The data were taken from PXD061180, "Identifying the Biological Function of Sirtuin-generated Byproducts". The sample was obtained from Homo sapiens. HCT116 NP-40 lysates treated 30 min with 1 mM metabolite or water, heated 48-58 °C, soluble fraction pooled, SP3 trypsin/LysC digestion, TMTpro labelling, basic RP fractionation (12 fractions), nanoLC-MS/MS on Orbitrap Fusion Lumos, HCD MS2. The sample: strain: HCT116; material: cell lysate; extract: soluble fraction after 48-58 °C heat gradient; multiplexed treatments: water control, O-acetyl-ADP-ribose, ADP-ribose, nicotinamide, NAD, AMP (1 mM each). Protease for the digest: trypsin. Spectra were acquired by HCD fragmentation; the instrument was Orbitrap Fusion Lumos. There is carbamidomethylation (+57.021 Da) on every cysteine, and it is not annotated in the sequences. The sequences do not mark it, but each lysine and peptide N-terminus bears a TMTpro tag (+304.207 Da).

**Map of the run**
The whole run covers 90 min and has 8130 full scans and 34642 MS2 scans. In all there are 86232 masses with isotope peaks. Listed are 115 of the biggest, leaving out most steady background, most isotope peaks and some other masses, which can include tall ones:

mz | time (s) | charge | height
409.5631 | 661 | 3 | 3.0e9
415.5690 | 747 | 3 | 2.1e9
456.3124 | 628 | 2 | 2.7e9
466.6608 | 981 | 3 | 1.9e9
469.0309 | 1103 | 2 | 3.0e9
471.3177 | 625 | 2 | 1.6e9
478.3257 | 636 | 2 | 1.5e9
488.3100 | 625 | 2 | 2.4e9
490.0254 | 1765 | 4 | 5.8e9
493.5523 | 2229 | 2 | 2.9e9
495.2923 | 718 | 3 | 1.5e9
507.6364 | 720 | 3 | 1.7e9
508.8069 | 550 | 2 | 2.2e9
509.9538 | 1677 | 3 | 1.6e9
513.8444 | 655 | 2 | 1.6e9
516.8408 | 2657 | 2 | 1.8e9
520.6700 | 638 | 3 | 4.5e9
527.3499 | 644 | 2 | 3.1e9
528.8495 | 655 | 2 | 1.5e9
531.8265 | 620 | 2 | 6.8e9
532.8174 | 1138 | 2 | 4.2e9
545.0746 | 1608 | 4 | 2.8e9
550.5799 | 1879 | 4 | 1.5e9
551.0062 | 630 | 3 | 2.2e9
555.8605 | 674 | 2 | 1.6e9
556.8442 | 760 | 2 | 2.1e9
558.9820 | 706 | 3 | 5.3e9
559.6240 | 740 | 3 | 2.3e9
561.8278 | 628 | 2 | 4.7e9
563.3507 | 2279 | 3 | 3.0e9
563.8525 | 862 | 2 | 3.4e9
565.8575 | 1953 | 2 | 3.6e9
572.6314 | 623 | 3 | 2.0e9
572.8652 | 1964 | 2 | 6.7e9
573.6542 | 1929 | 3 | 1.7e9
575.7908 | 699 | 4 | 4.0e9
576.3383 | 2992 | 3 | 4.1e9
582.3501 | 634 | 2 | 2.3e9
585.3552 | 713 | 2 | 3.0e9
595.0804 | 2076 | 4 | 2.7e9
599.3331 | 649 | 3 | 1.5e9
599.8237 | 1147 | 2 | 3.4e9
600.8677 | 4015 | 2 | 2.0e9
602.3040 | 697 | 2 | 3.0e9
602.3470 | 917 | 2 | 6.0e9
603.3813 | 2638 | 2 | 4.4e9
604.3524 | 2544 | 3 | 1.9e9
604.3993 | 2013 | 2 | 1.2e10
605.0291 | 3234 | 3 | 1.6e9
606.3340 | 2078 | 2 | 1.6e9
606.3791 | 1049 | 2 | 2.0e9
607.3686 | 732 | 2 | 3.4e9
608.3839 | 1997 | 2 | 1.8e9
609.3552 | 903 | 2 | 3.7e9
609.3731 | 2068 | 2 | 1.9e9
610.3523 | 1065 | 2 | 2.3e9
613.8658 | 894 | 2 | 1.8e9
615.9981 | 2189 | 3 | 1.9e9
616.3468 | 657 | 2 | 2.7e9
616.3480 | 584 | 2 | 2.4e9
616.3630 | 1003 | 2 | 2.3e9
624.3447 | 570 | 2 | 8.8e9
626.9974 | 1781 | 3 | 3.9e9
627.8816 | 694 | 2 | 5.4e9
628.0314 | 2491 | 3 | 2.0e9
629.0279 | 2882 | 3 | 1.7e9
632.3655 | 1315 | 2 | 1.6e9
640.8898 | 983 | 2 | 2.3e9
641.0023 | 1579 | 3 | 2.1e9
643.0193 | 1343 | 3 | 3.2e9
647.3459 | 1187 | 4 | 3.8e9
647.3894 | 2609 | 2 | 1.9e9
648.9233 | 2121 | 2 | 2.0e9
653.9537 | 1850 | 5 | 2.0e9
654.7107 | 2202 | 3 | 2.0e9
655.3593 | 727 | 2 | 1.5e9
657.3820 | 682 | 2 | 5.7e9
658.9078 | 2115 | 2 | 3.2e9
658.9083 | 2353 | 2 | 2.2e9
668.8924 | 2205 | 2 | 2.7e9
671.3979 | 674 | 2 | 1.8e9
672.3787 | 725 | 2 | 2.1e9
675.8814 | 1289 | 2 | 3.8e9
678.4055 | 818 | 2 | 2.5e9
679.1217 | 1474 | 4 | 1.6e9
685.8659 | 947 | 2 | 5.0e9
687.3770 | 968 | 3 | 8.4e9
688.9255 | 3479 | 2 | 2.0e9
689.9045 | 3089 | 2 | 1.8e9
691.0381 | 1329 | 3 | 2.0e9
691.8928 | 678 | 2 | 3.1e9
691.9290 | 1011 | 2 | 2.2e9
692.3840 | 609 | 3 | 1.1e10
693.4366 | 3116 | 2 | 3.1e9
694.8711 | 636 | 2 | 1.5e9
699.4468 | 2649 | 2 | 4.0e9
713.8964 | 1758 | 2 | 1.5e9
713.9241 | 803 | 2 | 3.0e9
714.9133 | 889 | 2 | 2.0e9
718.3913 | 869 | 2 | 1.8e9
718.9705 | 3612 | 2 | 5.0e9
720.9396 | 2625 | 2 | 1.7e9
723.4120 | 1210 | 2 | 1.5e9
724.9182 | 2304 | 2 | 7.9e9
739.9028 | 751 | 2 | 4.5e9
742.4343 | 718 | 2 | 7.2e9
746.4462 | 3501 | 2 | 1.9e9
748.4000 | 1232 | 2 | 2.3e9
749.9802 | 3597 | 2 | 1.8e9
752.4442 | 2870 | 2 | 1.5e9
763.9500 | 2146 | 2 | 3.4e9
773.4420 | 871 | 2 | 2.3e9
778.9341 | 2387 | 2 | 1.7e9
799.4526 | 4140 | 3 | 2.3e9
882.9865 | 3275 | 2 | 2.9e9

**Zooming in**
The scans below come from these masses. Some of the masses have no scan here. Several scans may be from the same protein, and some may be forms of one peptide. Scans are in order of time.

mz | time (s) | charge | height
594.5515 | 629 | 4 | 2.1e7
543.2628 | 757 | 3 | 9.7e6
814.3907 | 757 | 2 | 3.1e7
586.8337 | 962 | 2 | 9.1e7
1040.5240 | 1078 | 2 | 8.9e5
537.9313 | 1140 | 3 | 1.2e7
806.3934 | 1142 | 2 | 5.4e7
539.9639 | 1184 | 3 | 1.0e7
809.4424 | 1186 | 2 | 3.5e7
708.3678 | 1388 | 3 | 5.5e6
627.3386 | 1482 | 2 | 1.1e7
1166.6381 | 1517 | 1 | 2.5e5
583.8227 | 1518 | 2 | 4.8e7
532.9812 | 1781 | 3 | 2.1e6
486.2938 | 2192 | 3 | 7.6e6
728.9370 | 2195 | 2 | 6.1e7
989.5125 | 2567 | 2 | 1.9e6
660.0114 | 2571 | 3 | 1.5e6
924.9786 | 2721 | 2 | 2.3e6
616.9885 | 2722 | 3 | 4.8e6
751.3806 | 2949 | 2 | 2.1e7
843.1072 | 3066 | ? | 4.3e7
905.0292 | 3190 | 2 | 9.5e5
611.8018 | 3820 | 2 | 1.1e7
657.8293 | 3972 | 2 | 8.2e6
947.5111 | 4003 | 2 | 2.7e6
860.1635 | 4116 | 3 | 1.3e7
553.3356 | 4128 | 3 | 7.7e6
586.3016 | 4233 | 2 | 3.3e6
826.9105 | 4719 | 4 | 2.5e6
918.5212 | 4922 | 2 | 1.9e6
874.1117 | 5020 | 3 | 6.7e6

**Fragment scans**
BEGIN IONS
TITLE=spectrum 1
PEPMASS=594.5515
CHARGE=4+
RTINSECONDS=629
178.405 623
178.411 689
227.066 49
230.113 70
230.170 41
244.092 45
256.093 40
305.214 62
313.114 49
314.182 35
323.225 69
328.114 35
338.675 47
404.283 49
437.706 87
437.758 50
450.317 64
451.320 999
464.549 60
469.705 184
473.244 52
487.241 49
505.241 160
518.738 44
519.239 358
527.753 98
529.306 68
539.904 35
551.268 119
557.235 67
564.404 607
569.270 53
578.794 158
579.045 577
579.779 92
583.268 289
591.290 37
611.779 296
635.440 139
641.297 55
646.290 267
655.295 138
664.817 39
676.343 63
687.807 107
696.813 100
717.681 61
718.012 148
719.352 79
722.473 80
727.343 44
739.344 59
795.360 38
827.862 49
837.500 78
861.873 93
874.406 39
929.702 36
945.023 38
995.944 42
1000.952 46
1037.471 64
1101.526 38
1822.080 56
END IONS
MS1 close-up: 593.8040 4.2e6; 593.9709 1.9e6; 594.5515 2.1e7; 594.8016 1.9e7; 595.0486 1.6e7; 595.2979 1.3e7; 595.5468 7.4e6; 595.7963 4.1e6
Peak annotations:
* 451.320 = y1 +K
* 564.404 = y2 +I
* 635.440 = y3 +A
* 722.473 = y4 +S
* 837.500 = y5 +D
* 529.306 = b2 +SH
* 676.343 = b3 +M[+15.9949]
* 338.675 = b3++
* 469.705 = b5++ +M[+15.9949]D
* 1037.471 = b6 +V
* 519.239 = b6++
* 583.268 = b7++ +Q
* 611.779 = b8++ +G
* 655.295 = b9++ +S
* 874.406 = b5-CH4SO
* 1101.526 = b7-CH4SO
* 646.290 = b9-H2O++
* 696.813 = b10-H2O++
* 861.873 = b13-H2O++
* 230.113 = int. TQ
* 244.092 = int. QD
* 305.214 = cleaved tag
Proposed peptide: SHM[+15.9949]M[+15.9949]DVQGSTQDSAIK
Chance of being right: 99%
Source protein: Protein disulfide-isomerase A4 (PDIA4, P13667)

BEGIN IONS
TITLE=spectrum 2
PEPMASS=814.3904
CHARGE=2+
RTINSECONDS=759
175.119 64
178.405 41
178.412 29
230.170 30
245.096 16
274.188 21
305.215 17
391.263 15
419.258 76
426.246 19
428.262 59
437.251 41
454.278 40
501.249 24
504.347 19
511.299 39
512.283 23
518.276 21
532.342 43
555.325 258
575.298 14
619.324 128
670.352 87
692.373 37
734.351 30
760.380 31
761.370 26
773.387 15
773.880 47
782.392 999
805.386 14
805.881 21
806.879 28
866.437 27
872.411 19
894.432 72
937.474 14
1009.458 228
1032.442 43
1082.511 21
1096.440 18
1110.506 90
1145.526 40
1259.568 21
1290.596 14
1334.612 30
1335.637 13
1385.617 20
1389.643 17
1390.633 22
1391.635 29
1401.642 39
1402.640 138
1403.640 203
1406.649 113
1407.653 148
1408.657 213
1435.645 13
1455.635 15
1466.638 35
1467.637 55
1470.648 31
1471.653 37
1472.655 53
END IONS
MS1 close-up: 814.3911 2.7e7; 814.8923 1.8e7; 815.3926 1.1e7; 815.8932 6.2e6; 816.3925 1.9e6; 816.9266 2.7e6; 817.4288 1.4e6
Peak annotations:
* 175.119 = y1 +R
* 274.188 = y2 +V
* 518.276 = y4 +PM[+15.9949]
* 619.324 = y5 +T
* 734.351 = y6 +D
* 1096.440 = y9 +CSD
* 419.258 = b1 +N
* 532.342 = b2 +L
* 692.373 = b3 +C
* 894.432 = b5 +SD
* 1009.458 = b6 +D
* 1110.506 = b7 +T
* 454.278 = y4-CH4SO
* 501.249 = y4-NH3
* 555.325 = y5-CH4SO
* 670.352 = y6-CH4SO
* 872.411 = y8-CH4SO
* 1032.442 = y9-CH4SO
* 1145.526 = y10-CH4SO
* 1290.596 = b9-CH4SO
* 1435.645 = b10-H2O
* 391.263 = a1
* 504.347 = a2
* 866.437 = a5
* 1082.511 = a7
* 782.392 = precursor-CH4SO++
* 805.386 = precursor-H2O++
* 805.881 = precursor-NH3++
* 305.215 = cleaved tag
Proposed peptide: NLCSDDTPM[+15.9949]VR
Chance of being right: 99%
Source protein: Serine/threonine-protein phosphatase 2A 65 kDa regulatory subunit A alpha isoform (PPP2R1A, P30153)

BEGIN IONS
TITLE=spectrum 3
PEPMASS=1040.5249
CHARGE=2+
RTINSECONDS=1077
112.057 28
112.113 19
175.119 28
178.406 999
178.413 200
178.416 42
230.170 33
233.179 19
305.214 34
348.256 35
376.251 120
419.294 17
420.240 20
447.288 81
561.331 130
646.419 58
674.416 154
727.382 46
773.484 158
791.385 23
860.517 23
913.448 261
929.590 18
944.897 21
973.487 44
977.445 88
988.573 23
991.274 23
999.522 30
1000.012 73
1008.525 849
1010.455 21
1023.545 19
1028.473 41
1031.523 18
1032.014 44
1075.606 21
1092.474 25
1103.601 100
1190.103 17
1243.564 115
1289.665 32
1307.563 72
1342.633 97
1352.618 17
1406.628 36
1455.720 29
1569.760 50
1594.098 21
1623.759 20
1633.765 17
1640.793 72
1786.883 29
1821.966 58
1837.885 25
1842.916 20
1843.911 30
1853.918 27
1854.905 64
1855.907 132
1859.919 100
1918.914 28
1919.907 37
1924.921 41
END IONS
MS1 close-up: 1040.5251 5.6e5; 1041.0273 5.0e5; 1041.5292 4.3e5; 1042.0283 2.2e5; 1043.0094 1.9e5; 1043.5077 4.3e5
Peak annotations:
* 175.119 = y1 +R
* 791.385 = y7
* 977.445 = y9 +GE
* 1092.474 = y10 +D
* 1307.563 = y12 +SQ
* 1406.628 = y13 +V
* 1633.765 = y15 +NI
* 376.251 = b1 +A
* 447.288 = b2 +A
* 561.331 = b3 +N
* 674.416 = b4 +I
* 773.484 = b5 +V
* 860.517 = b6 +S
* 988.573 = b7 +Q
* 1103.601 = b8 +D
* 1289.665 = b10 +GE
* 727.382 = y7-CH4SO
* 913.448 = y9-CH4SO
* 1028.473 = y10-CH4SO
* 1243.564 = y12-CH4SO
* 1342.633 = y13-CH4SO
* 1455.720 = y14-CH4SO
* 1569.760 = y15-CH4SO
* 1640.793 = y16-CH4SO
* 348.256 = a1
* 419.294 = a2
* 646.419 = a4
* 1075.606 = a8
* 1008.525 = precursor-CH4SO++
* 1031.523 = precursor-H2O++
* 1032.014 = precursor-NH3++
* 305.214 = cleaved tag
Proposed peptide: AANIVSQDGEQNGLM[+15.9949]GR
Chance of being right: 99%
Source protein: F-actin-uncapping protein LRRC16A (CARMIL1, Q5VZK9)

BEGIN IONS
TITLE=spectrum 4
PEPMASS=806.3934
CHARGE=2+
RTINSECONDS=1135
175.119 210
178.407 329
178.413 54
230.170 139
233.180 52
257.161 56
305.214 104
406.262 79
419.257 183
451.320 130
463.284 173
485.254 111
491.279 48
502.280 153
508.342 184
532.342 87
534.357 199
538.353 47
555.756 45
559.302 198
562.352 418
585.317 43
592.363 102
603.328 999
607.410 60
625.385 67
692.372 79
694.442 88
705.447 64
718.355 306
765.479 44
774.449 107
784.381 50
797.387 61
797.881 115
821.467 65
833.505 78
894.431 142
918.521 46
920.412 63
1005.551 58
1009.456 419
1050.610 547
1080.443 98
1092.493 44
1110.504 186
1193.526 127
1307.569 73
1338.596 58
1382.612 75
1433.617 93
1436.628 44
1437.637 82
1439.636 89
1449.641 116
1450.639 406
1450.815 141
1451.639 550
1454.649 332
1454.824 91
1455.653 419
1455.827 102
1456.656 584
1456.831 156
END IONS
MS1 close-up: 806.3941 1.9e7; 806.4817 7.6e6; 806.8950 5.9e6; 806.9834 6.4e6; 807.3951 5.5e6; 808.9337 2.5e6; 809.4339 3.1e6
Against scan 2, this peptide measures about 15.99 Da lighter. The peaks in common include scan 2's b1, b2, b3, b5, b6, b7 and y1. Moved by the same mass: that scan's y4 to 502.280, y5 to 603.328, y6 to 718.355, y9 to 1080.443.
Peak annotations:
* 175.119 = y1 +R
* 502.280 = y4 +PMV
* 603.328 = y5 +T
* 718.355 = y6 +D
* 920.412 = y8 +SD
* 1080.443 = y9 +C
* 1193.526 = y10 +L
* 419.257 = b1 +N
* 532.342 = b2 +L
* 692.372 = b3 +C
* 894.431 = b5 +SD
* 1009.456 = b6 +D
* 1110.504 = b7 +T
* 1338.596 = b9 +PM
* 257.161 = y2-NH3
* 485.254 = y4-NH3
* 585.317 = y5-H2O
* 1092.493 = b7-H2O
* 797.387 = precursor-H2O++
* 797.881 = precursor-NH3++
* 305.214 = cleaved tag
Proposed peptide: NLCSDDTPMVR
Chance of being right: 99%
Source protein: Serine/threonine-protein phosphatase 2A 65 kDa regulatory subunit A alpha isoform (PPP2R1A, P30153)

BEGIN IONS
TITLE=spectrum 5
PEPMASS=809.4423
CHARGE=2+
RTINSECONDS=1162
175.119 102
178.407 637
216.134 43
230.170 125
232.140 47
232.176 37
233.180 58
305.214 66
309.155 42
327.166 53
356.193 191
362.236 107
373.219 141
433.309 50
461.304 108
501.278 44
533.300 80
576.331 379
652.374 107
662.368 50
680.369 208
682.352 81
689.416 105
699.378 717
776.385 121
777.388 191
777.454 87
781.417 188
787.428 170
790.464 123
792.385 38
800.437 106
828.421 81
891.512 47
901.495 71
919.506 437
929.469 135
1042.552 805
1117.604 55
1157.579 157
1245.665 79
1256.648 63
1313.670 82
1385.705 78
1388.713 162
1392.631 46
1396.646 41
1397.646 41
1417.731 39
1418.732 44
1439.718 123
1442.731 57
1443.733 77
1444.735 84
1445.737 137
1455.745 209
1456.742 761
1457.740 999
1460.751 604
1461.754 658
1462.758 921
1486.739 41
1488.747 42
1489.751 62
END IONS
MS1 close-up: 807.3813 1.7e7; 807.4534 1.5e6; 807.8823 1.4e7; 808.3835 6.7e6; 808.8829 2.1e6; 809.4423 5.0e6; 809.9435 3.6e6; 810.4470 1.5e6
Peak annotations:
* 175.119 = y1 +R
* 373.219 = y3 +PT
* 501.278 = y4 +Q
* 699.378 = y6 +PT
* 828.421 = y7 +E
* 929.469 = y8 +T
* 1042.552 = y9 +L
* 1157.579 = y10 +D
* 1256.648 = y11 +V
* 362.236 = b1 +G
* 461.304 = b2 +V
* 576.331 = b3 +D
* 689.416 = b4 +L
* 790.464 = b5 +T
* 919.506 = b6 +E
* 1117.604 = b8 +PT
* 1245.665 = b9 +Q
* 356.193 = y3-NH3
* 682.352 = y6-NH3
* 901.495 = b6-H2O
* 433.309 = a2
* 891.512 = a6
* 800.437 = precursor-H2O++
* 309.155 = int. PTQ-H2O
* 327.166 = int. PTQ
* 305.214 = cleaved tag
Proposed peptide: GVDLTEPTQPTR
Chance of being right: 99%
Source protein: Ras-related protein Rab-5A (RAB5A, P20339)

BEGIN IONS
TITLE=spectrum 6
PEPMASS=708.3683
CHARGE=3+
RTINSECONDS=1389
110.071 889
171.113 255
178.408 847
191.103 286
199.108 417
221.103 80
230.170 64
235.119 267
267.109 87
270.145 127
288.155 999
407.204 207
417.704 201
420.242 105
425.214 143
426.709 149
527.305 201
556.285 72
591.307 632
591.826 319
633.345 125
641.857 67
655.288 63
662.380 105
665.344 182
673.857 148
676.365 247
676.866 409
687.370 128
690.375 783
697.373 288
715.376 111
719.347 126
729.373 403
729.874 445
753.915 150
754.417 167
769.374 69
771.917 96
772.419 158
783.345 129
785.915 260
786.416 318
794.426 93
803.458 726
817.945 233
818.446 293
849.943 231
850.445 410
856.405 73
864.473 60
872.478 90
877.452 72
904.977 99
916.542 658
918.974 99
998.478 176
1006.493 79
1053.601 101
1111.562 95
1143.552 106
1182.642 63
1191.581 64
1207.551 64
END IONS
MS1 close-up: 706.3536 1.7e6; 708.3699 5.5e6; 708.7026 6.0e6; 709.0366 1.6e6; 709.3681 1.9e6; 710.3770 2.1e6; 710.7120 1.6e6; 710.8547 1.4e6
Peak annotations:
* 191.103 = y2 +TA
* 288.155 = y3 +P
* 425.214 = y4 +H
* 1207.551 = y10
* 420.242 = b1 +D
* 591.307 = b3 +GN
* 690.375 = b4 +V
* 803.458 = b5 +L
* 916.542 = b6 +L
* 1053.601 = b7 +H
* 527.305 = b7++
* 1182.642 = b8 +E
* 591.826 = b8++
* 665.344 = b9++ +M[+15.9949]
* 729.373 = b10++ +Q
* 785.915 = b11++ +I
* 849.943 = b12++ +Q
* 270.145 = y3-H2O
* 407.204 = y4-H2O
* 877.452 = y8-CH4SO
* 1006.493 = y9-CH4SO
* 1143.552 = y10-CH4SO
* 662.380 = a4
* 171.113 = int. PT-CO
* 199.108 = int. PT
* 235.119 = int. HP
* 267.109 = int. HE
* 110.071 = H immonium
* 729.874 = b10++ 13C
* 786.416 = b11++ 13C
* 850.445 = b12++ 13C
Proposed peptide: DGNVLLHEM[+15.9949]QIQHPTA
Chance of being right: 99%
Source protein: T-complex protein 1 subunit zeta (CCT6A, P40227)

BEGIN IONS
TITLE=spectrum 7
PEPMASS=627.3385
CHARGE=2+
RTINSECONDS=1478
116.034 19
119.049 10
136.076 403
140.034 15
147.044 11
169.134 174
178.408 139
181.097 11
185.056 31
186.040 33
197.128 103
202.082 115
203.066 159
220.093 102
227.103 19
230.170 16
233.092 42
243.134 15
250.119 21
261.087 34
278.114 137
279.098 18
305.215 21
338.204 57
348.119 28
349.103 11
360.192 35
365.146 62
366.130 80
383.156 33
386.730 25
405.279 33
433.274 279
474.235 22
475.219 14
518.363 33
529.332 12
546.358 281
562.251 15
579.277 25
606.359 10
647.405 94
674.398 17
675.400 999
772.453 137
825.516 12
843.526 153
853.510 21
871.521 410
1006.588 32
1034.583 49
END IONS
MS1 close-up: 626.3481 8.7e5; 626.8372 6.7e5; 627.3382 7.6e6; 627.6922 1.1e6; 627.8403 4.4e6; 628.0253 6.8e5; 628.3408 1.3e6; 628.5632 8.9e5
Peak annotations:
* 220.093 = y2 +NS
* 383.156 = y3 +Y
* 579.277 = y5 +PV
* 433.274 = b1 +Q
* 546.358 = b2 +L
* 675.400 = b3 +E
* 772.453 = b4 +P
* 871.521 = b5 +V
* 1034.583 = b6 +Y
* 202.082 = y2-H2O
* 203.066 = y2-NH3
* 365.146 = y3-H2O
* 366.130 = y3-NH3
* 562.251 = y5-NH3
* 529.332 = b2-NH3
* 853.510 = b5-H2O
* 405.279 = a1
* 518.363 = a2
* 647.405 = a3
* 843.526 = a5
* 1006.588 = a6
* 169.134 = int. PV-CO
* 197.128 = int. PV
* 227.103 = int. EP
* 243.134 = int. LE
* 250.119 = int. YN-CO
* 278.114 = int. YN
* 360.192 = int. PVY
* 474.235 = int. PVYN
* 136.076 = Y immonium
* 305.215 = cleaved tag
Proposed peptide: QLEPVYNS
Chance of being right: 99%
Source protein: Protein disulfide-isomerase A4 (PDIA4, P13667)

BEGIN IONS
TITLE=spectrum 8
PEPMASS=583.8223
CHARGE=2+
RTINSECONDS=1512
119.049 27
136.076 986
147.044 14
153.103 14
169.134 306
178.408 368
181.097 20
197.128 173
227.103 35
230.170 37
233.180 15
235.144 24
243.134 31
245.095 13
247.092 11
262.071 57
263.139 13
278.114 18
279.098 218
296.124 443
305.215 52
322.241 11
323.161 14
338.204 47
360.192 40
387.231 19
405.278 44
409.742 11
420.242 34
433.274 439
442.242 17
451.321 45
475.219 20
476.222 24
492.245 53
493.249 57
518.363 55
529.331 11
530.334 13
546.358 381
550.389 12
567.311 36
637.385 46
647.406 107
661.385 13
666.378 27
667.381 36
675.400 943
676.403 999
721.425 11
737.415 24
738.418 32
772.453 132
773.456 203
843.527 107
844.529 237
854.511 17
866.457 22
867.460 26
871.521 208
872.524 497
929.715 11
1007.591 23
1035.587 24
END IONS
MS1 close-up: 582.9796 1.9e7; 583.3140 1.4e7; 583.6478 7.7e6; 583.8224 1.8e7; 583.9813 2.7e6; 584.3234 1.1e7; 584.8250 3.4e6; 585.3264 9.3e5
Compared with scan 7, the neutral mass is about 87.03 Da lighter. Shared peaks include scan 7's b1, b2, b3, b4 and b5. Moved by the same mass: that scan's y3 to 296.124 (y2 here), y5 to 492.245 (y4 here).
Peak annotations:
* 296.124 = y2 +YN
* 492.245 = y4 +PV
* 433.274 = b1 +Q
* 546.358 = b2 +L
* 675.400 = b3 +E
* 772.453 = b4 +P
* 871.521 = b5 +V
* 278.114 = y2-H2O
* 279.098 = y2-NH3
* 475.219 = y4-NH3
* 529.331 = b2-NH3
* 405.278 = a1
* 518.363 = a2
* 647.406 = a3
* 843.527 = a5
* 169.134 = int. PV-CO
* 197.128 = int. PV
* 227.103 = int. EP
* 235.144 = int. VY-CO
* 243.134 = int. LE
* 263.139 = int. VY
* 360.192 = int. PVY
* 136.076 = Y immonium
* 305.215 = cleaved tag
Proposed peptide: QLEPVYN
Chance of being right: 90%
Source protein: Protein disulfide-isomerase A4 (PDIA4, P13667)

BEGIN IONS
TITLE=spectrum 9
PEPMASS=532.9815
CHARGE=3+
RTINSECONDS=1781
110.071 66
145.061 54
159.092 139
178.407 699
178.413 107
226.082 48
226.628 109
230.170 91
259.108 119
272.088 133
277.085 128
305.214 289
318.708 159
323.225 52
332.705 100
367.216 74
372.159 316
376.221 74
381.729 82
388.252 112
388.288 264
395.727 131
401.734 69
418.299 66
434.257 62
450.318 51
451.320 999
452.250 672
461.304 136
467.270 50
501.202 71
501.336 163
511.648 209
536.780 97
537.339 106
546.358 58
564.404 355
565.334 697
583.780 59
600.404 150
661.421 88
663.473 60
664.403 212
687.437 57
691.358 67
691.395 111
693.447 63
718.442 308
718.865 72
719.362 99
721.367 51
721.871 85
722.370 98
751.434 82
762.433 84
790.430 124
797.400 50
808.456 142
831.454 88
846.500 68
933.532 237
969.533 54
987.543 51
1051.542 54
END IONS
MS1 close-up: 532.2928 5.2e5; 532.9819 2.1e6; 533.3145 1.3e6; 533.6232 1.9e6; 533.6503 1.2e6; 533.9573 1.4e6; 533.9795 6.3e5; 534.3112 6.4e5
Peak annotations:
* 451.320 = y1 +K
* 564.404 = y2 +I
* 661.421 = y3 +D[-18.0106]
* 718.442 = y4 +G
* 846.500 = y6 +GA
* 933.532 = y7 +S
* 467.270 = y7++
* 452.250 = b1 +M[+15.9949]
* 565.334 = b2 +L
* 664.403 = b3 +V
* 751.434 = b4 +S
* 808.456 = b5 +G
* 501.336 = b2-CH4SO
* 600.404 = b3-CH4SO
* 687.437 = b4-CH4SO
* 969.533 = b8-CH4SO
* 537.339 = a2
* 511.648 = precursor-CH4SO+++
* 145.061 = int. SG
* 226.082 = int. AGD[-18.0106]
* 305.214 = cleaved tag
Proposed peptide: M[+15.9949]LVSGAGD[-18.0106]IK
Chance of being right: 90%
Source protein: T-complex protein 1 subunit zeta (CCT6A, P40227) (or a close relative)

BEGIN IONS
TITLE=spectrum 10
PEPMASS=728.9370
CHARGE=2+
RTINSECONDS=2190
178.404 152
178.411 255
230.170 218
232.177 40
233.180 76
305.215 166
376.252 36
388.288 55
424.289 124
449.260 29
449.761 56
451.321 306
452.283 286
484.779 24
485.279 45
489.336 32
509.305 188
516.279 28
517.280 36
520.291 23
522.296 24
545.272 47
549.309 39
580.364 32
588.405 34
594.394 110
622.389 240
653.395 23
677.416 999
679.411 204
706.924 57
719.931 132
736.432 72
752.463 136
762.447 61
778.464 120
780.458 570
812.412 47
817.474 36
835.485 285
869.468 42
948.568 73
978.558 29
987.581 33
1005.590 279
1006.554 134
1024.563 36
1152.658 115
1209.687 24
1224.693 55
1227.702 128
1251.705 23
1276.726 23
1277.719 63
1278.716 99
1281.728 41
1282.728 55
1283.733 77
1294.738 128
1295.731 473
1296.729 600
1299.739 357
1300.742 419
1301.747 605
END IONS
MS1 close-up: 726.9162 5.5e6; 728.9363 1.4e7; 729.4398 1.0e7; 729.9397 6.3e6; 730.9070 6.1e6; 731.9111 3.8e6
Peak annotations:
* 451.321 = y1 +K
* 580.364 = y2 +E
* 677.416 = y3 +P
* 778.464 = y4 +T
* 835.485 = y5 +G
* 948.568 = y6 +L
* 1005.590 = y7 +G
* 452.283 = b1 +F
* 509.305 = b2 +G
* 622.389 = b3 +L
* 679.411 = b4 +G
* 780.458 = b5 +T
* 1006.554 = b7 +PE
* 817.474 = y5-H2O
* 987.581 = y7-H2O
* 762.447 = b5-H2O
* 424.289 = a1
* 594.394 = a3
* 752.463 = a5
* 978.558 = a7
* 719.931 = precursor-H2O++
* 305.215 = cleaved tag
Proposed peptide: FGLGTPEK
Chance of being right: 99%
Source protein: F-actin-uncapping protein LRRC16A (CARMIL1, Q5VZK9)

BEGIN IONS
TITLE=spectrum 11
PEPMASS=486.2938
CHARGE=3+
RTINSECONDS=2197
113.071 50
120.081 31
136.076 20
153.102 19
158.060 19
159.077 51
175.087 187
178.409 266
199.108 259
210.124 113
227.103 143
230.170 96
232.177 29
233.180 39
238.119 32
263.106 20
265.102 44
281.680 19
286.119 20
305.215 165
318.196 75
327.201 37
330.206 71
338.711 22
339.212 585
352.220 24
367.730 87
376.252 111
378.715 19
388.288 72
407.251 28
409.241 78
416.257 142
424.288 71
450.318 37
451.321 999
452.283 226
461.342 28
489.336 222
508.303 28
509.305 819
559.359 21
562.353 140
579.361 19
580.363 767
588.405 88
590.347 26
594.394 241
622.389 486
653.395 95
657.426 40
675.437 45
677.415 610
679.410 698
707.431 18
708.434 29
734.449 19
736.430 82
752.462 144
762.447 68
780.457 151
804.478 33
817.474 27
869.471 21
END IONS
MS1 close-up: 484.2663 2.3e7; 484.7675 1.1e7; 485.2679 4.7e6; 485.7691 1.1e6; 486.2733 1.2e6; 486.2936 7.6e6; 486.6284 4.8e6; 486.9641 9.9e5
The same neutral mass as scan 10, at another charge and at about the same time. The peaks in common include that scan's b1, b2, b3, b4, b5, y1, y2 and y3.
Peak annotations:
* 451.321 = y1 +K
* 580.363 = y2 +E
* 677.415 = y3 +P
* 339.212 = y3++
* 452.283 = b1 +F
* 509.305 = b2 +G
* 622.389 = b3 +L
* 679.410 = b4 +G
* 780.457 = b5 +T
* 562.353 = y2-H2O
* 281.680 = y2-H2O++
* 330.206 = y3-H2O++
* 817.474 = y5-H2O
* 409.241 = y5-H2O++
* 762.447 = b5-H2O
* 424.288 = a1
* 594.394 = a3
* 752.462 = a5
* 159.077 = int. GT
* 199.108 = int. TP
* 227.103 = int. PE
* 120.081 = F immonium
* 305.215 = cleaved tag
Proposed peptide: FGLGTPEK
Chance of being right: 99%
Source protein: F-actin-uncapping protein LRRC16A (CARMIL1, Q5VZK9)

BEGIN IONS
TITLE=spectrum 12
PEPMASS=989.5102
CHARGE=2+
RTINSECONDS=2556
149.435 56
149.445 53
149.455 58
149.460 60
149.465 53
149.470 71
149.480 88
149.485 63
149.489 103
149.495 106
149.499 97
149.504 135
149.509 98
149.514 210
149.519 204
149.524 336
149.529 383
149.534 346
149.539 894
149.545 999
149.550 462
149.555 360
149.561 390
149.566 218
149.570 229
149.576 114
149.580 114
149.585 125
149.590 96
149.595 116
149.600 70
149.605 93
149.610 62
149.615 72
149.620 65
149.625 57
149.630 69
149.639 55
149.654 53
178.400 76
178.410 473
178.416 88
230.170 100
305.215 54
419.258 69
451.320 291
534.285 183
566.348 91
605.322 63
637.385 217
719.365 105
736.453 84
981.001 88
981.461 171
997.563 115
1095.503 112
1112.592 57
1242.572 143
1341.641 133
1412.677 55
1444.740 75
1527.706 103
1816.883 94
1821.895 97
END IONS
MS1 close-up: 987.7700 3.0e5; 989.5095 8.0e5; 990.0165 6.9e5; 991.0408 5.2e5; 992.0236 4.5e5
Peak annotations:
* 451.320 = y1 +K
* 566.348 = y2 +D
* 637.385 = y3 +A
* 736.453 = y4 +V
* 997.563 = y6 +NF
* 1112.592 = y7 +D
* 1444.740 = y10 +ANF
* 419.258 = b1 +N
* 534.285 = b2 +D
* 605.322 = b3 +A
* 719.365 = b4 +N
* 981.461 = b6 +FD
* 1095.503 = b7 +N
* 1242.572 = b8 +F
* 1341.641 = b9 +V
* 1412.677 = b10 +A
* 1527.706 = b11 +D
* 981.001 = precursor-NH3++
* 305.215 = cleaved tag
Proposed peptide: NDANFDNFVADK
Chance of being right: 99%
Source protein: Protein disulfide-isomerase A4 (PDIA4, P13667)

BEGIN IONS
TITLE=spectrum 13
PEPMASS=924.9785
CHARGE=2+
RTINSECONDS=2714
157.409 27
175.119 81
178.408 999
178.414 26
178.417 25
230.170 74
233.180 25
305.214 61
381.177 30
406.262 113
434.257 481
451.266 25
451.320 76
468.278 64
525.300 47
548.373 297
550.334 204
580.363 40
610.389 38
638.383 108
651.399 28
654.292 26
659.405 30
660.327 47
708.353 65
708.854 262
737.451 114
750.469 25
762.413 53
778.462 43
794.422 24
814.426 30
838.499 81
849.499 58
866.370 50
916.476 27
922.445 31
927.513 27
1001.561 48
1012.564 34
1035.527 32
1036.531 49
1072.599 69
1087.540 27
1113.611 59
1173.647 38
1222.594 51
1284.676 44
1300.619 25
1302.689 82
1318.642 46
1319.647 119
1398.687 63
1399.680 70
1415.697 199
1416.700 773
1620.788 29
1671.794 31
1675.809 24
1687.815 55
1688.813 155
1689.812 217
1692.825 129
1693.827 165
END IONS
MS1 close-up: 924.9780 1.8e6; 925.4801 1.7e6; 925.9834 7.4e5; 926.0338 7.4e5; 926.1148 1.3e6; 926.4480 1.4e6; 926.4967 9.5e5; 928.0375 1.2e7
Peak annotations:
* 175.119 = y1 +R
* 451.266 = y3 +LY
* 550.334 = y4 +V
* 762.413 = y6 +PD
* 922.445 = y7 +C
* 1035.527 = y8 +L
* 1318.642 = y11 +PGE
* 1415.697 = y12 +P
* 708.353 = y12++
* 434.257 = b1 +E
* 814.426 = b5
* 927.513 = b6 +L
* 1087.540 = b7 +C
* 1398.687 = b10 +PDV
* 406.262 = a1
* 381.177 = int. PPGE
* 654.292 = int. PPGELC
* 305.214 = cleaved tag
* 1399.680 = b10 13C
Proposed peptide: EPPGELCPDVLYR
Chance of being right: 99%
Source protein: Protein misato homolog 1 (MSTO1, Q9BUK6)

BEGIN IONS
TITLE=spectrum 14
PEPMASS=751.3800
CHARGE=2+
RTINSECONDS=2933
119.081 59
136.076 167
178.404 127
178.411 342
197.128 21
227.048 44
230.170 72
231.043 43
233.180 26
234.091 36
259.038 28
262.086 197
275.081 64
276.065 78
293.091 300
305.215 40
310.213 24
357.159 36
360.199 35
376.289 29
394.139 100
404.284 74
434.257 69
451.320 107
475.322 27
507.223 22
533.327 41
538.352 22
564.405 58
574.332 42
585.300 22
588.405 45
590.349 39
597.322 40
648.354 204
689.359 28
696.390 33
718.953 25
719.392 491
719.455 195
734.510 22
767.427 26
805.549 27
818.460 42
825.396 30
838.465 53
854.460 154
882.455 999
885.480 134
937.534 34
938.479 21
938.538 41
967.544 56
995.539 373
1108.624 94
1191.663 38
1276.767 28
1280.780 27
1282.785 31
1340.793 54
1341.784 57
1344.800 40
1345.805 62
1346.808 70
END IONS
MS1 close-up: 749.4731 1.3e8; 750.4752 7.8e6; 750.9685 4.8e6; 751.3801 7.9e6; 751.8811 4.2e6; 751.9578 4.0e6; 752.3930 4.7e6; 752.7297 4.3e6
Peak annotations:
* 293.091 = y2 +CN
* 394.139 = y3 +T
* 507.223 = y4 +L
* 404.284 = b1 +V
* 533.327 = b2 +E
* 648.354 = b3 +D
* 719.392 = b4 +A
* 882.455 = b5 +Y
* 995.539 = b6 +I
* 1108.624 = b7 +L
* 275.081 = y2-H2O
* 276.065 = y2-NH3
* 1191.663 = b8-H2O
* 376.289 = a1
* 854.460 = a5
* 967.544 = a6
* 234.091 = int. TC-CO
* 262.086 = int. TC
* 136.076 = Y immonium
* 305.215 = cleaved tag
Proposed peptide: VEDAYILTCN
Chance of being right: 99%
Source protein: T-complex protein 1 subunit zeta (CCT6A, P40227)

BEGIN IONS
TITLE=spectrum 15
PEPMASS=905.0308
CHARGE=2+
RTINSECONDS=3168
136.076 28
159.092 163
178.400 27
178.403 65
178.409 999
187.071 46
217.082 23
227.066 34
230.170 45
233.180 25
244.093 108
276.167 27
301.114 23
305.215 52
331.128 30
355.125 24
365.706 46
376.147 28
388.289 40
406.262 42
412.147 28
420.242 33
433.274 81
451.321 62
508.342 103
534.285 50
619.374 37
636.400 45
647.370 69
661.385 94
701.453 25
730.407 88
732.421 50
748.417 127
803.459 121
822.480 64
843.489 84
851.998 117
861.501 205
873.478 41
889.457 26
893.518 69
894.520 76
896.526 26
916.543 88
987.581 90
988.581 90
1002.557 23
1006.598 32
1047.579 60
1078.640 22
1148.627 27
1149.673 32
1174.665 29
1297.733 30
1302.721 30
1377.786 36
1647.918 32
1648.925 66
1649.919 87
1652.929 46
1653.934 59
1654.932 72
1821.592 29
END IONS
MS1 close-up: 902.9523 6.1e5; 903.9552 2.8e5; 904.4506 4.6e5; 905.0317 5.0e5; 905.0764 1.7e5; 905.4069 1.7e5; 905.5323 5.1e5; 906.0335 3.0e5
Peak annotations:
* 451.321 = y1 +K
* 508.342 = y2 +G
* 636.400 = y3 +Q
* 822.480 = y4 +W
* 893.518 = y5 +A
* 1006.598 = y6 +I
* 433.274 = b1 +Q
* 661.385 = b3 +LD
* 732.421 = b4 +A
* 803.459 = b5 +A
* 916.543 = b6 +I
* 987.581 = b7 +A
* 619.374 = y3-NH3
* 896.526 = precursor-NH3++
* 159.092 = W immonium
* 305.215 = cleaved tag
* 894.520 = y5 13C
* 988.581 = b7 13C
Proposed peptide: QLDAAIAWQGK
Chance of being right: 99%
Source protein: Protein misato homolog 1 (MSTO1, Q9BUK6)

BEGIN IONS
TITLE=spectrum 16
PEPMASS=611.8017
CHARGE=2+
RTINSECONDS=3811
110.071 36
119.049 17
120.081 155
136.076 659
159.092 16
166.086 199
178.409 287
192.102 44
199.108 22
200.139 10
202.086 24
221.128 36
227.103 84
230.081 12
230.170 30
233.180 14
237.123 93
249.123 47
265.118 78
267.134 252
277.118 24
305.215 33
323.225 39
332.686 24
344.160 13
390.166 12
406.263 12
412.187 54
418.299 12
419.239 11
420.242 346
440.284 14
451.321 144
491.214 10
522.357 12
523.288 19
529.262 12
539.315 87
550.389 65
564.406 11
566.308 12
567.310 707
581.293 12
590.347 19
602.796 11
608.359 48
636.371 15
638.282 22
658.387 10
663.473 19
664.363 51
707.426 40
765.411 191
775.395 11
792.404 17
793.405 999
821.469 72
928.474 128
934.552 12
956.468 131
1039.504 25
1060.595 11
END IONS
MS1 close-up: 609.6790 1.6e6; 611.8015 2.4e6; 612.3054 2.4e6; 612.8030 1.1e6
Peak annotations:
* 166.086 = y1 +F
* 267.134 = y2 +T
* 420.242 = b1 +D
* 567.310 = b2 +F
* 664.363 = b3 +P
* 793.405 = b4 +E
* 956.468 = b5 +Y
* 249.123 = y2-H2O
* 412.187 = y3-H2O
* 638.282 = y5-H2O
* 775.395 = b4-H2O
* 1039.504 = b6-H2O
* 539.315 = a2
* 636.371 = a3
* 765.411 = a4
* 928.474 = a5
* 602.796 = precursor-H2O++
* 199.108 = int. PE-CO
* 227.103 = int. PE
* 237.123 = int. YT-CO
* 265.118 = int. YT
* 390.166 = int. PEY
* 491.214 = int. PEYT
* 120.081 = F immonium
* 136.076 = Y immonium
* 305.215 = cleaved tag
Proposed peptide: DFPEYTF
Chance of being right: 99%
Source protein: Protein disulfide-isomerase A4 (PDIA4, P13667)

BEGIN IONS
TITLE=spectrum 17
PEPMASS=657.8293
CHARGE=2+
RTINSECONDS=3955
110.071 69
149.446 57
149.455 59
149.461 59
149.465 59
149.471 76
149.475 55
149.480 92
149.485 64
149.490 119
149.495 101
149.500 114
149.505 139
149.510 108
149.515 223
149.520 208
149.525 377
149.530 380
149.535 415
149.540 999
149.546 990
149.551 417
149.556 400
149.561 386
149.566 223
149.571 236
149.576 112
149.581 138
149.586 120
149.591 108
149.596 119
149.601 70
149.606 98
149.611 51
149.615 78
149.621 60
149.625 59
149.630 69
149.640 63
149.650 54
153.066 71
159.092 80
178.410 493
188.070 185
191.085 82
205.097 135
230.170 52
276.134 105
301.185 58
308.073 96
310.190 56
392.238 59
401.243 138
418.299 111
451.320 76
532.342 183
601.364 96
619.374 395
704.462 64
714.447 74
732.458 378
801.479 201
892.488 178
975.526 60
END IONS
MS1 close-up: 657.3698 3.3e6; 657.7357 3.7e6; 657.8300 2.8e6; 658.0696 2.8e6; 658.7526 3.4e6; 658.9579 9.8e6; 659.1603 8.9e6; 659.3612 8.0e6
Peak annotations:
* 205.097 = y1 +W
* 276.134 = y2 +A
* 418.299 = b1 +L
* 532.342 = b2 +N
* 619.374 = b3 +S
* 732.458 = b4 +L
* 892.488 = b5 +C
* 601.364 = b3-H2O
* 714.447 = b4-H2O
* 975.526 = b6-CH4SO
* 704.462 = a4
* 159.092 = W immonium
Proposed peptide: LNSLCM[+15.9949]AW
Chance of being right: 99%
Source protein: Serine/threonine-protein phosphatase 2A 65 kDa regulatory subunit A alpha isoform (PPP2R1A, P30153) (or a close relative)

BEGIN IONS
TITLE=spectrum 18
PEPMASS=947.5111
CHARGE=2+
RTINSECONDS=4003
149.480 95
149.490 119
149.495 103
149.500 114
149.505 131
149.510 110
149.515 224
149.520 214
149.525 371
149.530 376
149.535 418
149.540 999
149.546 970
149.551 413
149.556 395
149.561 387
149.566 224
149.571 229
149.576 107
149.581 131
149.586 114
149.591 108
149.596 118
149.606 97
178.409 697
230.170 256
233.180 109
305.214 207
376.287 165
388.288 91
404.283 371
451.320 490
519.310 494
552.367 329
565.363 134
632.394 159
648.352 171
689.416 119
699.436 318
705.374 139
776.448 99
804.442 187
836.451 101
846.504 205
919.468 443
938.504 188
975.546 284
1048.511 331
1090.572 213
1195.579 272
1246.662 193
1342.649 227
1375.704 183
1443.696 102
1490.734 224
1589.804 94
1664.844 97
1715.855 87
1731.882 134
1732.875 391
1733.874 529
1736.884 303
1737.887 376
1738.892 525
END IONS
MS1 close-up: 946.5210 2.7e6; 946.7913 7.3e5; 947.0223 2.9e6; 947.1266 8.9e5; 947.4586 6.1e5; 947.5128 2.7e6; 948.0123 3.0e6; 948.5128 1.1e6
Peak annotations:
* 451.320 = y1 +K
* 552.367 = y2 +T
* 699.436 = y3 +F
* 846.504 = y4 +F
* 975.546 = y5 +E
* 1090.572 = y6 +D
* 1246.662 = y8 +GV
* 1375.704 = y9 +E
* 1490.734 = y10 +D
* 404.283 = b1 +V
* 519.310 = b2 +D
* 648.352 = b3 +E
* 705.374 = b4 +G
* 804.442 = b5 +V
* 919.468 = b6 +D
* 1048.511 = b7 +E
* 1195.579 = b8 +F
* 1342.649 = b9 +F
* 1443.696 = b10 +T
* 376.287 = a1
* 776.448 = a5
* 938.504 = precursor-H2O++
* 305.214 = cleaved tag
Proposed peptide: VDEGVDEFFTK
Chance of being right: 99%
Source protein: F-actin-uncapping protein LRRC16A (CARMIL1, Q5VZK9)

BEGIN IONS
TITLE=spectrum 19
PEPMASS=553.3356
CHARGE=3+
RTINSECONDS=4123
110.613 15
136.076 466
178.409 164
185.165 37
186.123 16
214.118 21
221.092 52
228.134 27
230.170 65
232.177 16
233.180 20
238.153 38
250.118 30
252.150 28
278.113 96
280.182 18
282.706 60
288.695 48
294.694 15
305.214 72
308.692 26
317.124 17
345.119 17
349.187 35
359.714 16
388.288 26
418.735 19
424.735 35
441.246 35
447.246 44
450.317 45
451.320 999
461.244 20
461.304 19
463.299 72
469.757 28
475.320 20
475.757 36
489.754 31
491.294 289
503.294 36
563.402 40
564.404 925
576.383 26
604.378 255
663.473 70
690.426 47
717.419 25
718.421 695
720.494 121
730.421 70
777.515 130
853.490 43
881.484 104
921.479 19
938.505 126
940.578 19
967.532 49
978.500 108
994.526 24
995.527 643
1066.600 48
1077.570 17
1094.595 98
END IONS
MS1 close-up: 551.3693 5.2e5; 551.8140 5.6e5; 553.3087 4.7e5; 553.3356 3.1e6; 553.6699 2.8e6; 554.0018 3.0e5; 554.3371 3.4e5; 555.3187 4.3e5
Peak annotations:
* 451.320 = y1 +K
* 564.404 = y2 +I
* 282.706 = y2++
* 663.473 = y3 +V
* 720.494 = y4 +G
* 777.515 = y5 +G
* 940.578 = y6 +Y
* 491.294 = b1 +W
* 604.378 = b2 +L
* 718.421 = b3 +N
* 881.484 = b4 +Y
* 938.505 = b5 +G
* 995.527 = b6 +G
* 1094.595 = b7 +V
* 921.479 = b5-NH3
* 978.500 = b6-NH3
* 1077.570 = b7-NH3
* 463.299 = a1
* 576.383 = a2
* 690.426 = a3
* 853.490 = a4
* 967.532 = a6
* 1066.600 = a7
* 214.118 = int. GGV
* 221.092 = int. YG
* 228.134 = int. LN
* 250.118 = int. NY-CO
* 278.113 = int. NY
* 136.076 = Y immonium
* 305.214 = cleaved tag
Proposed peptide: WLNYGGVIK
Chance of being right: 99%
Source protein: DNA primase small subunit (PRIM1, P49642)

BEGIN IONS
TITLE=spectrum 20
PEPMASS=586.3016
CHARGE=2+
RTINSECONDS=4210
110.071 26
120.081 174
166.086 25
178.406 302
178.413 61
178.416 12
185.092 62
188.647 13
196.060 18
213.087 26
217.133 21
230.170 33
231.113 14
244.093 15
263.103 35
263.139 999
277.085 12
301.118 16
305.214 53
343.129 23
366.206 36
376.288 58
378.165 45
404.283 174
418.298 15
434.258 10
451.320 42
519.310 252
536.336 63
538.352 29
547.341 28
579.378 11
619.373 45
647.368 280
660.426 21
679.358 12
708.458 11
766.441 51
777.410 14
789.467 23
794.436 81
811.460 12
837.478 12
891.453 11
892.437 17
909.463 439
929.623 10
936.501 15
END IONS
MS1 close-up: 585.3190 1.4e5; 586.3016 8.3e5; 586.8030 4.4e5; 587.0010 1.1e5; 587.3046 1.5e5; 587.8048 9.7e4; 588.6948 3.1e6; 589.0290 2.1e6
Peak annotations:
* 166.086 = y1 +F
* 263.139 = y2 +P
* 378.165 = y3 +D
* 404.283 = b1 +V
* 519.310 = b2 +D
* 647.368 = b3 +Q
* 794.436 = b4 +F
* 909.463 = b5 +D
* 777.410 = b4-NH3
* 891.453 = b5-H2O
* 892.437 = b5-NH3
* 376.288 = a1
* 619.373 = a3
* 766.441 = a4
* 185.092 = int. DP-CO
* 213.087 = int. DP
* 244.093 = int. DQ
* 263.103 = int. FD
* 120.081 = F immonium
* 305.214 = cleaved tag
Proposed peptide: VDQFDPF
Chance of being right: 99%
Source protein: DNA primase small subunit (PRIM1, P49642)

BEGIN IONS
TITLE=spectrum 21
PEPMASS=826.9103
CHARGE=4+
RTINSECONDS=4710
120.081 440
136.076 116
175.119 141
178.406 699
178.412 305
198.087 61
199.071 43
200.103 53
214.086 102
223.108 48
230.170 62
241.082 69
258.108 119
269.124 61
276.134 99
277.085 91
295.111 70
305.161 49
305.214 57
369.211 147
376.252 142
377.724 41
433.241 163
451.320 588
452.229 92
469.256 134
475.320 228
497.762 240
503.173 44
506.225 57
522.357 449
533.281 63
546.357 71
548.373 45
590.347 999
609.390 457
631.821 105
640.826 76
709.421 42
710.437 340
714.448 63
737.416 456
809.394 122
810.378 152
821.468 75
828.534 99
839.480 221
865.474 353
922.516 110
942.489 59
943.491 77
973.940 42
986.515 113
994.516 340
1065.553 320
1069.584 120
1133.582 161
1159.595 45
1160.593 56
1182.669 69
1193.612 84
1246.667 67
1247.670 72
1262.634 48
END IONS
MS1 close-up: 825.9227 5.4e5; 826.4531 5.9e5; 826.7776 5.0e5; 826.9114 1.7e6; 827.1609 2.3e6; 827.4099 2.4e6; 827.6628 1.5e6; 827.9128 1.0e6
Peak annotations:
* 451.320 = y1 +K
* 522.357 = y2 +A
* 609.390 = y3 +S
* 710.437 = y4 +T
* 839.480 = y5 +E
* 986.515 = y6 +M[+15.9949]
* 1133.582 = y7 +F
* 1246.667 = y8 +L
* 376.252 = b1 +A
* 475.320 = b2 +V
* 590.347 = b3 +D
* 737.416 = b4 +F
* 865.474 = b5 +Q
* 994.516 = b6 +E
* 1065.553 = b7 +A
* 1193.612 = b8 +Q
* 821.468 = y5-H2O
* 922.516 = y6-CH4SO
* 1069.584 = y7-CH4SO
* 1182.669 = y8-CH4SO
* 1262.634 = b9-H2O
* 709.421 = a4
* 200.103 = int. AQ
* 258.108 = int. QE
* 276.134 = int. FQ
* 277.085 = int. M[+15.9949]E
* 295.111 = int. FM[+15.9949]
* 120.081 = F immonium
* 136.076 = Y immonium
* 305.214 = cleaved tag
* 1247.670 = y8 13C
Proposed peptide: AVDFQEAQSYADDNSLLFM[+15.9949]ETSAK
Chance of being right: 99%
Source protein: Ras-related protein Rab-5A (RAB5A, P20339)

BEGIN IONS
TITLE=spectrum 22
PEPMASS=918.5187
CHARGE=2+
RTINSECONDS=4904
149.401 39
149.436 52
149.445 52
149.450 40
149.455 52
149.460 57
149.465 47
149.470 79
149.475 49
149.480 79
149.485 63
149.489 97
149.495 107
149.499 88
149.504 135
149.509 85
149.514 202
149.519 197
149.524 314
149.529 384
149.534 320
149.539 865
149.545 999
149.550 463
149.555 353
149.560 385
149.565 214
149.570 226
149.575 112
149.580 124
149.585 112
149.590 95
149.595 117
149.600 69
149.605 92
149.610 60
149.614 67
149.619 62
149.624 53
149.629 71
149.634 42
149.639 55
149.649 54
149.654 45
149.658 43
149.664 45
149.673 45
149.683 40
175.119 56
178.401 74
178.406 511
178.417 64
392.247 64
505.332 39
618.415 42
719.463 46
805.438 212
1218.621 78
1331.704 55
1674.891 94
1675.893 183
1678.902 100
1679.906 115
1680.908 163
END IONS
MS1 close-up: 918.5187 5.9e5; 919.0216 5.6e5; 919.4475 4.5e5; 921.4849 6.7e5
Peak annotations:
* 175.119 = y1 +R
* 1218.621 = y10
* 1331.704 = y11 +I
* 392.247 = b1 +S
* 505.332 = b2 +I
* 618.415 = b3 +I
* 719.463 = b4 +T
Proposed peptide: SIITVEELTEIER
Chance of being right: 90%
Source protein: F-actin-uncapping protein LRRC16A (CARMIL1, Q5VZK9)

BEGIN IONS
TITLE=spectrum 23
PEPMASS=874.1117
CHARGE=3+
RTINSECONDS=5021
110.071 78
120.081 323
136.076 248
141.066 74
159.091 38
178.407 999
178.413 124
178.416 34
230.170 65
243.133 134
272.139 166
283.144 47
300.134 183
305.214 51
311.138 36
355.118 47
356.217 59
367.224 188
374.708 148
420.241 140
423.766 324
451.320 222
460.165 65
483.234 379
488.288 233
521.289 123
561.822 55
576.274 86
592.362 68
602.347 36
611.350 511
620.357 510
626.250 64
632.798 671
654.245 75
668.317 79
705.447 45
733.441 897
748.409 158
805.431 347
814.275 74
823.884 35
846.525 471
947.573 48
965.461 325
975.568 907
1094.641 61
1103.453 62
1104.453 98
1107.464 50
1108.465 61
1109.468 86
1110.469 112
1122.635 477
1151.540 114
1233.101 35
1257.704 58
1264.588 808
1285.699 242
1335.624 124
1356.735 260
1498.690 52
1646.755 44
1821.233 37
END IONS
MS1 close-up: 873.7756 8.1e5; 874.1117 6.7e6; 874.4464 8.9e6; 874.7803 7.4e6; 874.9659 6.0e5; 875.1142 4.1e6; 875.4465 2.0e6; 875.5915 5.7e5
Peak annotations:
* 451.320 = y1 +K
* 611.350 = y2 +C
* 748.409 = y3 +H
* 374.708 = y3++
* 805.431 = y4 +G
* 965.461 = y5 +C
* 483.234 = y5++
* 1151.540 = y6 +W
* 576.274 = y6++
* 1264.588 = y7 +P[+15.9949]
* 632.798 = y7++
* 1335.624 = y8 +A
* 668.317 = y8++
* 1498.690 = y9 +Y
* 420.241 = b1 +D
* 521.289 = b2 +T
* 620.357 = b3 +V
* 733.441 = b4 +L
* 846.525 = b5 +L
* 975.568 = b6 +E
* 1122.635 = b7 +F
* 1285.699 = b8 +Y
* 1356.735 = b9 +A
* 602.347 = b3-H2O
* 592.362 = a3
* 705.447 = a4
* 947.573 = a6
* 1094.641 = a7
* 1257.704 = a8
* 243.133 = int. LE
* 272.139 = int. P[+15.9949]W-CO
* 283.144 = int. FY-CO
* 300.134 = int. P[+15.9949]W
* 311.138 = int. FY
* 355.118 = int. CGH
* 356.217 = int. LLE
* 460.165 = int. P[+15.9949]WC
* 654.245 = int. P[+15.9949]WCGH
* 814.275 = int. P[+15.9949]WCGHC
* 110.071 = H immonium
* 120.081 = F immonium
* 136.076 = Y immonium
* 159.091 = W immonium
* 305.214 = cleaved tag
Proposed peptide: DTVLLEFYAP[+15.9949]WCGHCK
Chance of being right: 90%
Source protein: Protein disulfide-isomerase A4 (PDIA4, P13667)

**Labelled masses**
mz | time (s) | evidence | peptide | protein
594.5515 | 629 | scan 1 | SHM[+15.9949]M[+15.9949]DVQGSTQDSAIK | PDIA4
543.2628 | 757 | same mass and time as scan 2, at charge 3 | NLCSDDTPM[+15.9949]VR | PPP2R1A
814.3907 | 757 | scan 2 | NLCSDDTPM[+15.9949]VR | PPP2R1A
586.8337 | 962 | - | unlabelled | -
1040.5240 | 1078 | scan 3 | AANIVSQDGEQNGLM[+15.9949]GR | CARMIL1
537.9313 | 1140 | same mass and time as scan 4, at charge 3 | NLCSDDTPMVR | PPP2R1A
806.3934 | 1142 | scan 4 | NLCSDDTPMVR | PPP2R1A
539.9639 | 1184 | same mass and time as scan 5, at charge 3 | GVDLTEPTQPTR | RAB5A
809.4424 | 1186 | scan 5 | GVDLTEPTQPTR | RAB5A
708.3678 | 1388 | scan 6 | DGNVLLHEM[+15.9949]QIQHPTA | CCT6A
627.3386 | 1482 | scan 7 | QLEPVYNS | PDIA4
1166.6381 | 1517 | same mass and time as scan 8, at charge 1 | QLEPVYN | PDIA4
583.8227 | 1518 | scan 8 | QLEPVYN | PDIA4
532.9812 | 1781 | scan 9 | M[+15.9949]LVSGAGD[-18.0106]IK | CCT6A (or a close relative)
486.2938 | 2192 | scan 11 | FGLGTPEK | CARMIL1
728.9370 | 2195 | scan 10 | FGLGTPEK | CARMIL1
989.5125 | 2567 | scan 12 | NDANFDNFVADK | PDIA4
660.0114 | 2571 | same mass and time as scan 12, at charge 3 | NDANFDNFVADK | PDIA4
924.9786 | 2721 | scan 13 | EPPGELCPDVLYR | MSTO1
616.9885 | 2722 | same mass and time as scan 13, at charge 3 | EPPGELCPDVLYR | MSTO1
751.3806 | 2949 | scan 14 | VEDAYILTCN | CCT6A
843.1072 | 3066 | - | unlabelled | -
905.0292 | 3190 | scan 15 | QLDAAIAWQGK | MSTO1
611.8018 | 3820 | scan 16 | DFPEYTF | PDIA4
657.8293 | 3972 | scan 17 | LNSLCM[+15.9949]AW | PPP2R1A (or a close relative)
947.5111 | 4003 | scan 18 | VDEGVDEFFTK | CARMIL1
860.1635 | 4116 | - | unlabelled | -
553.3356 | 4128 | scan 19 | WLNYGGVIK | PRIM1
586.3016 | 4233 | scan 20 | VDQFDPF | PRIM1
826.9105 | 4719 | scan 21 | AVDFQEAQSYADDNSLLFM[+15.9949]ETSAK | RAB5A
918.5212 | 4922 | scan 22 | SIITVEELTEIER | CARMIL1
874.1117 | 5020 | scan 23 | DTVLLEFYAP[+15.9949]WCGHCK | PDIA4

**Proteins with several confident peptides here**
- Scans 1, 7, 8, 12, 16 and 23: 6 peptides of Protein disulfide-isomerase A4 (PDIA4, P13667). These scans cover residues 68-95, 371-386, 444-450 and 560-567 of its 645 residues.
- Scans 2, 4 and 17: 2 peptides of Serine/threonine-protein phosphatase 2A 65 kDa regulatory subunit A alpha isoform (PPP2R1A, P30153). These scans cover residues 172-182 and 443-450 of its 589 residues. 1 of the peptides could also come from a close relative.
- Scans 3, 10, 11, 18 and 22: 4 peptides of F-actin-uncapping protein LRRC16A (CARMIL1, Q5VZK9). These scans cover residues 894-906, 1005-1032 and 1224-1231 of its 1371 residues.
- Scans 5 and 21: 2 peptides of Ras-related protein Rab-5A (RAB5A, P20339). These scans cover residues 142-165 and 198-209 of its 215 residues.
- Scans 6, 9 and 14: 3 peptides of T-complex protein 1 subunit zeta (CCT6A, P40227). These scans cover residues 46-55, 59-74 and 225-234 of its 531 residues. 1 of the peptides could also come from a close relative.
- Scans 13 and 15: 2 peptides of Protein misato homolog 1 (MSTO1, Q9BUK6). These scans cover residues 40-52 and 90-100 of its 570 residues.
- Scans 19 and 20: 2 peptides of DNA primase small subunit (PRIM1, P49642). These scans cover residues 29-37 and 339-345 of its 420 residues.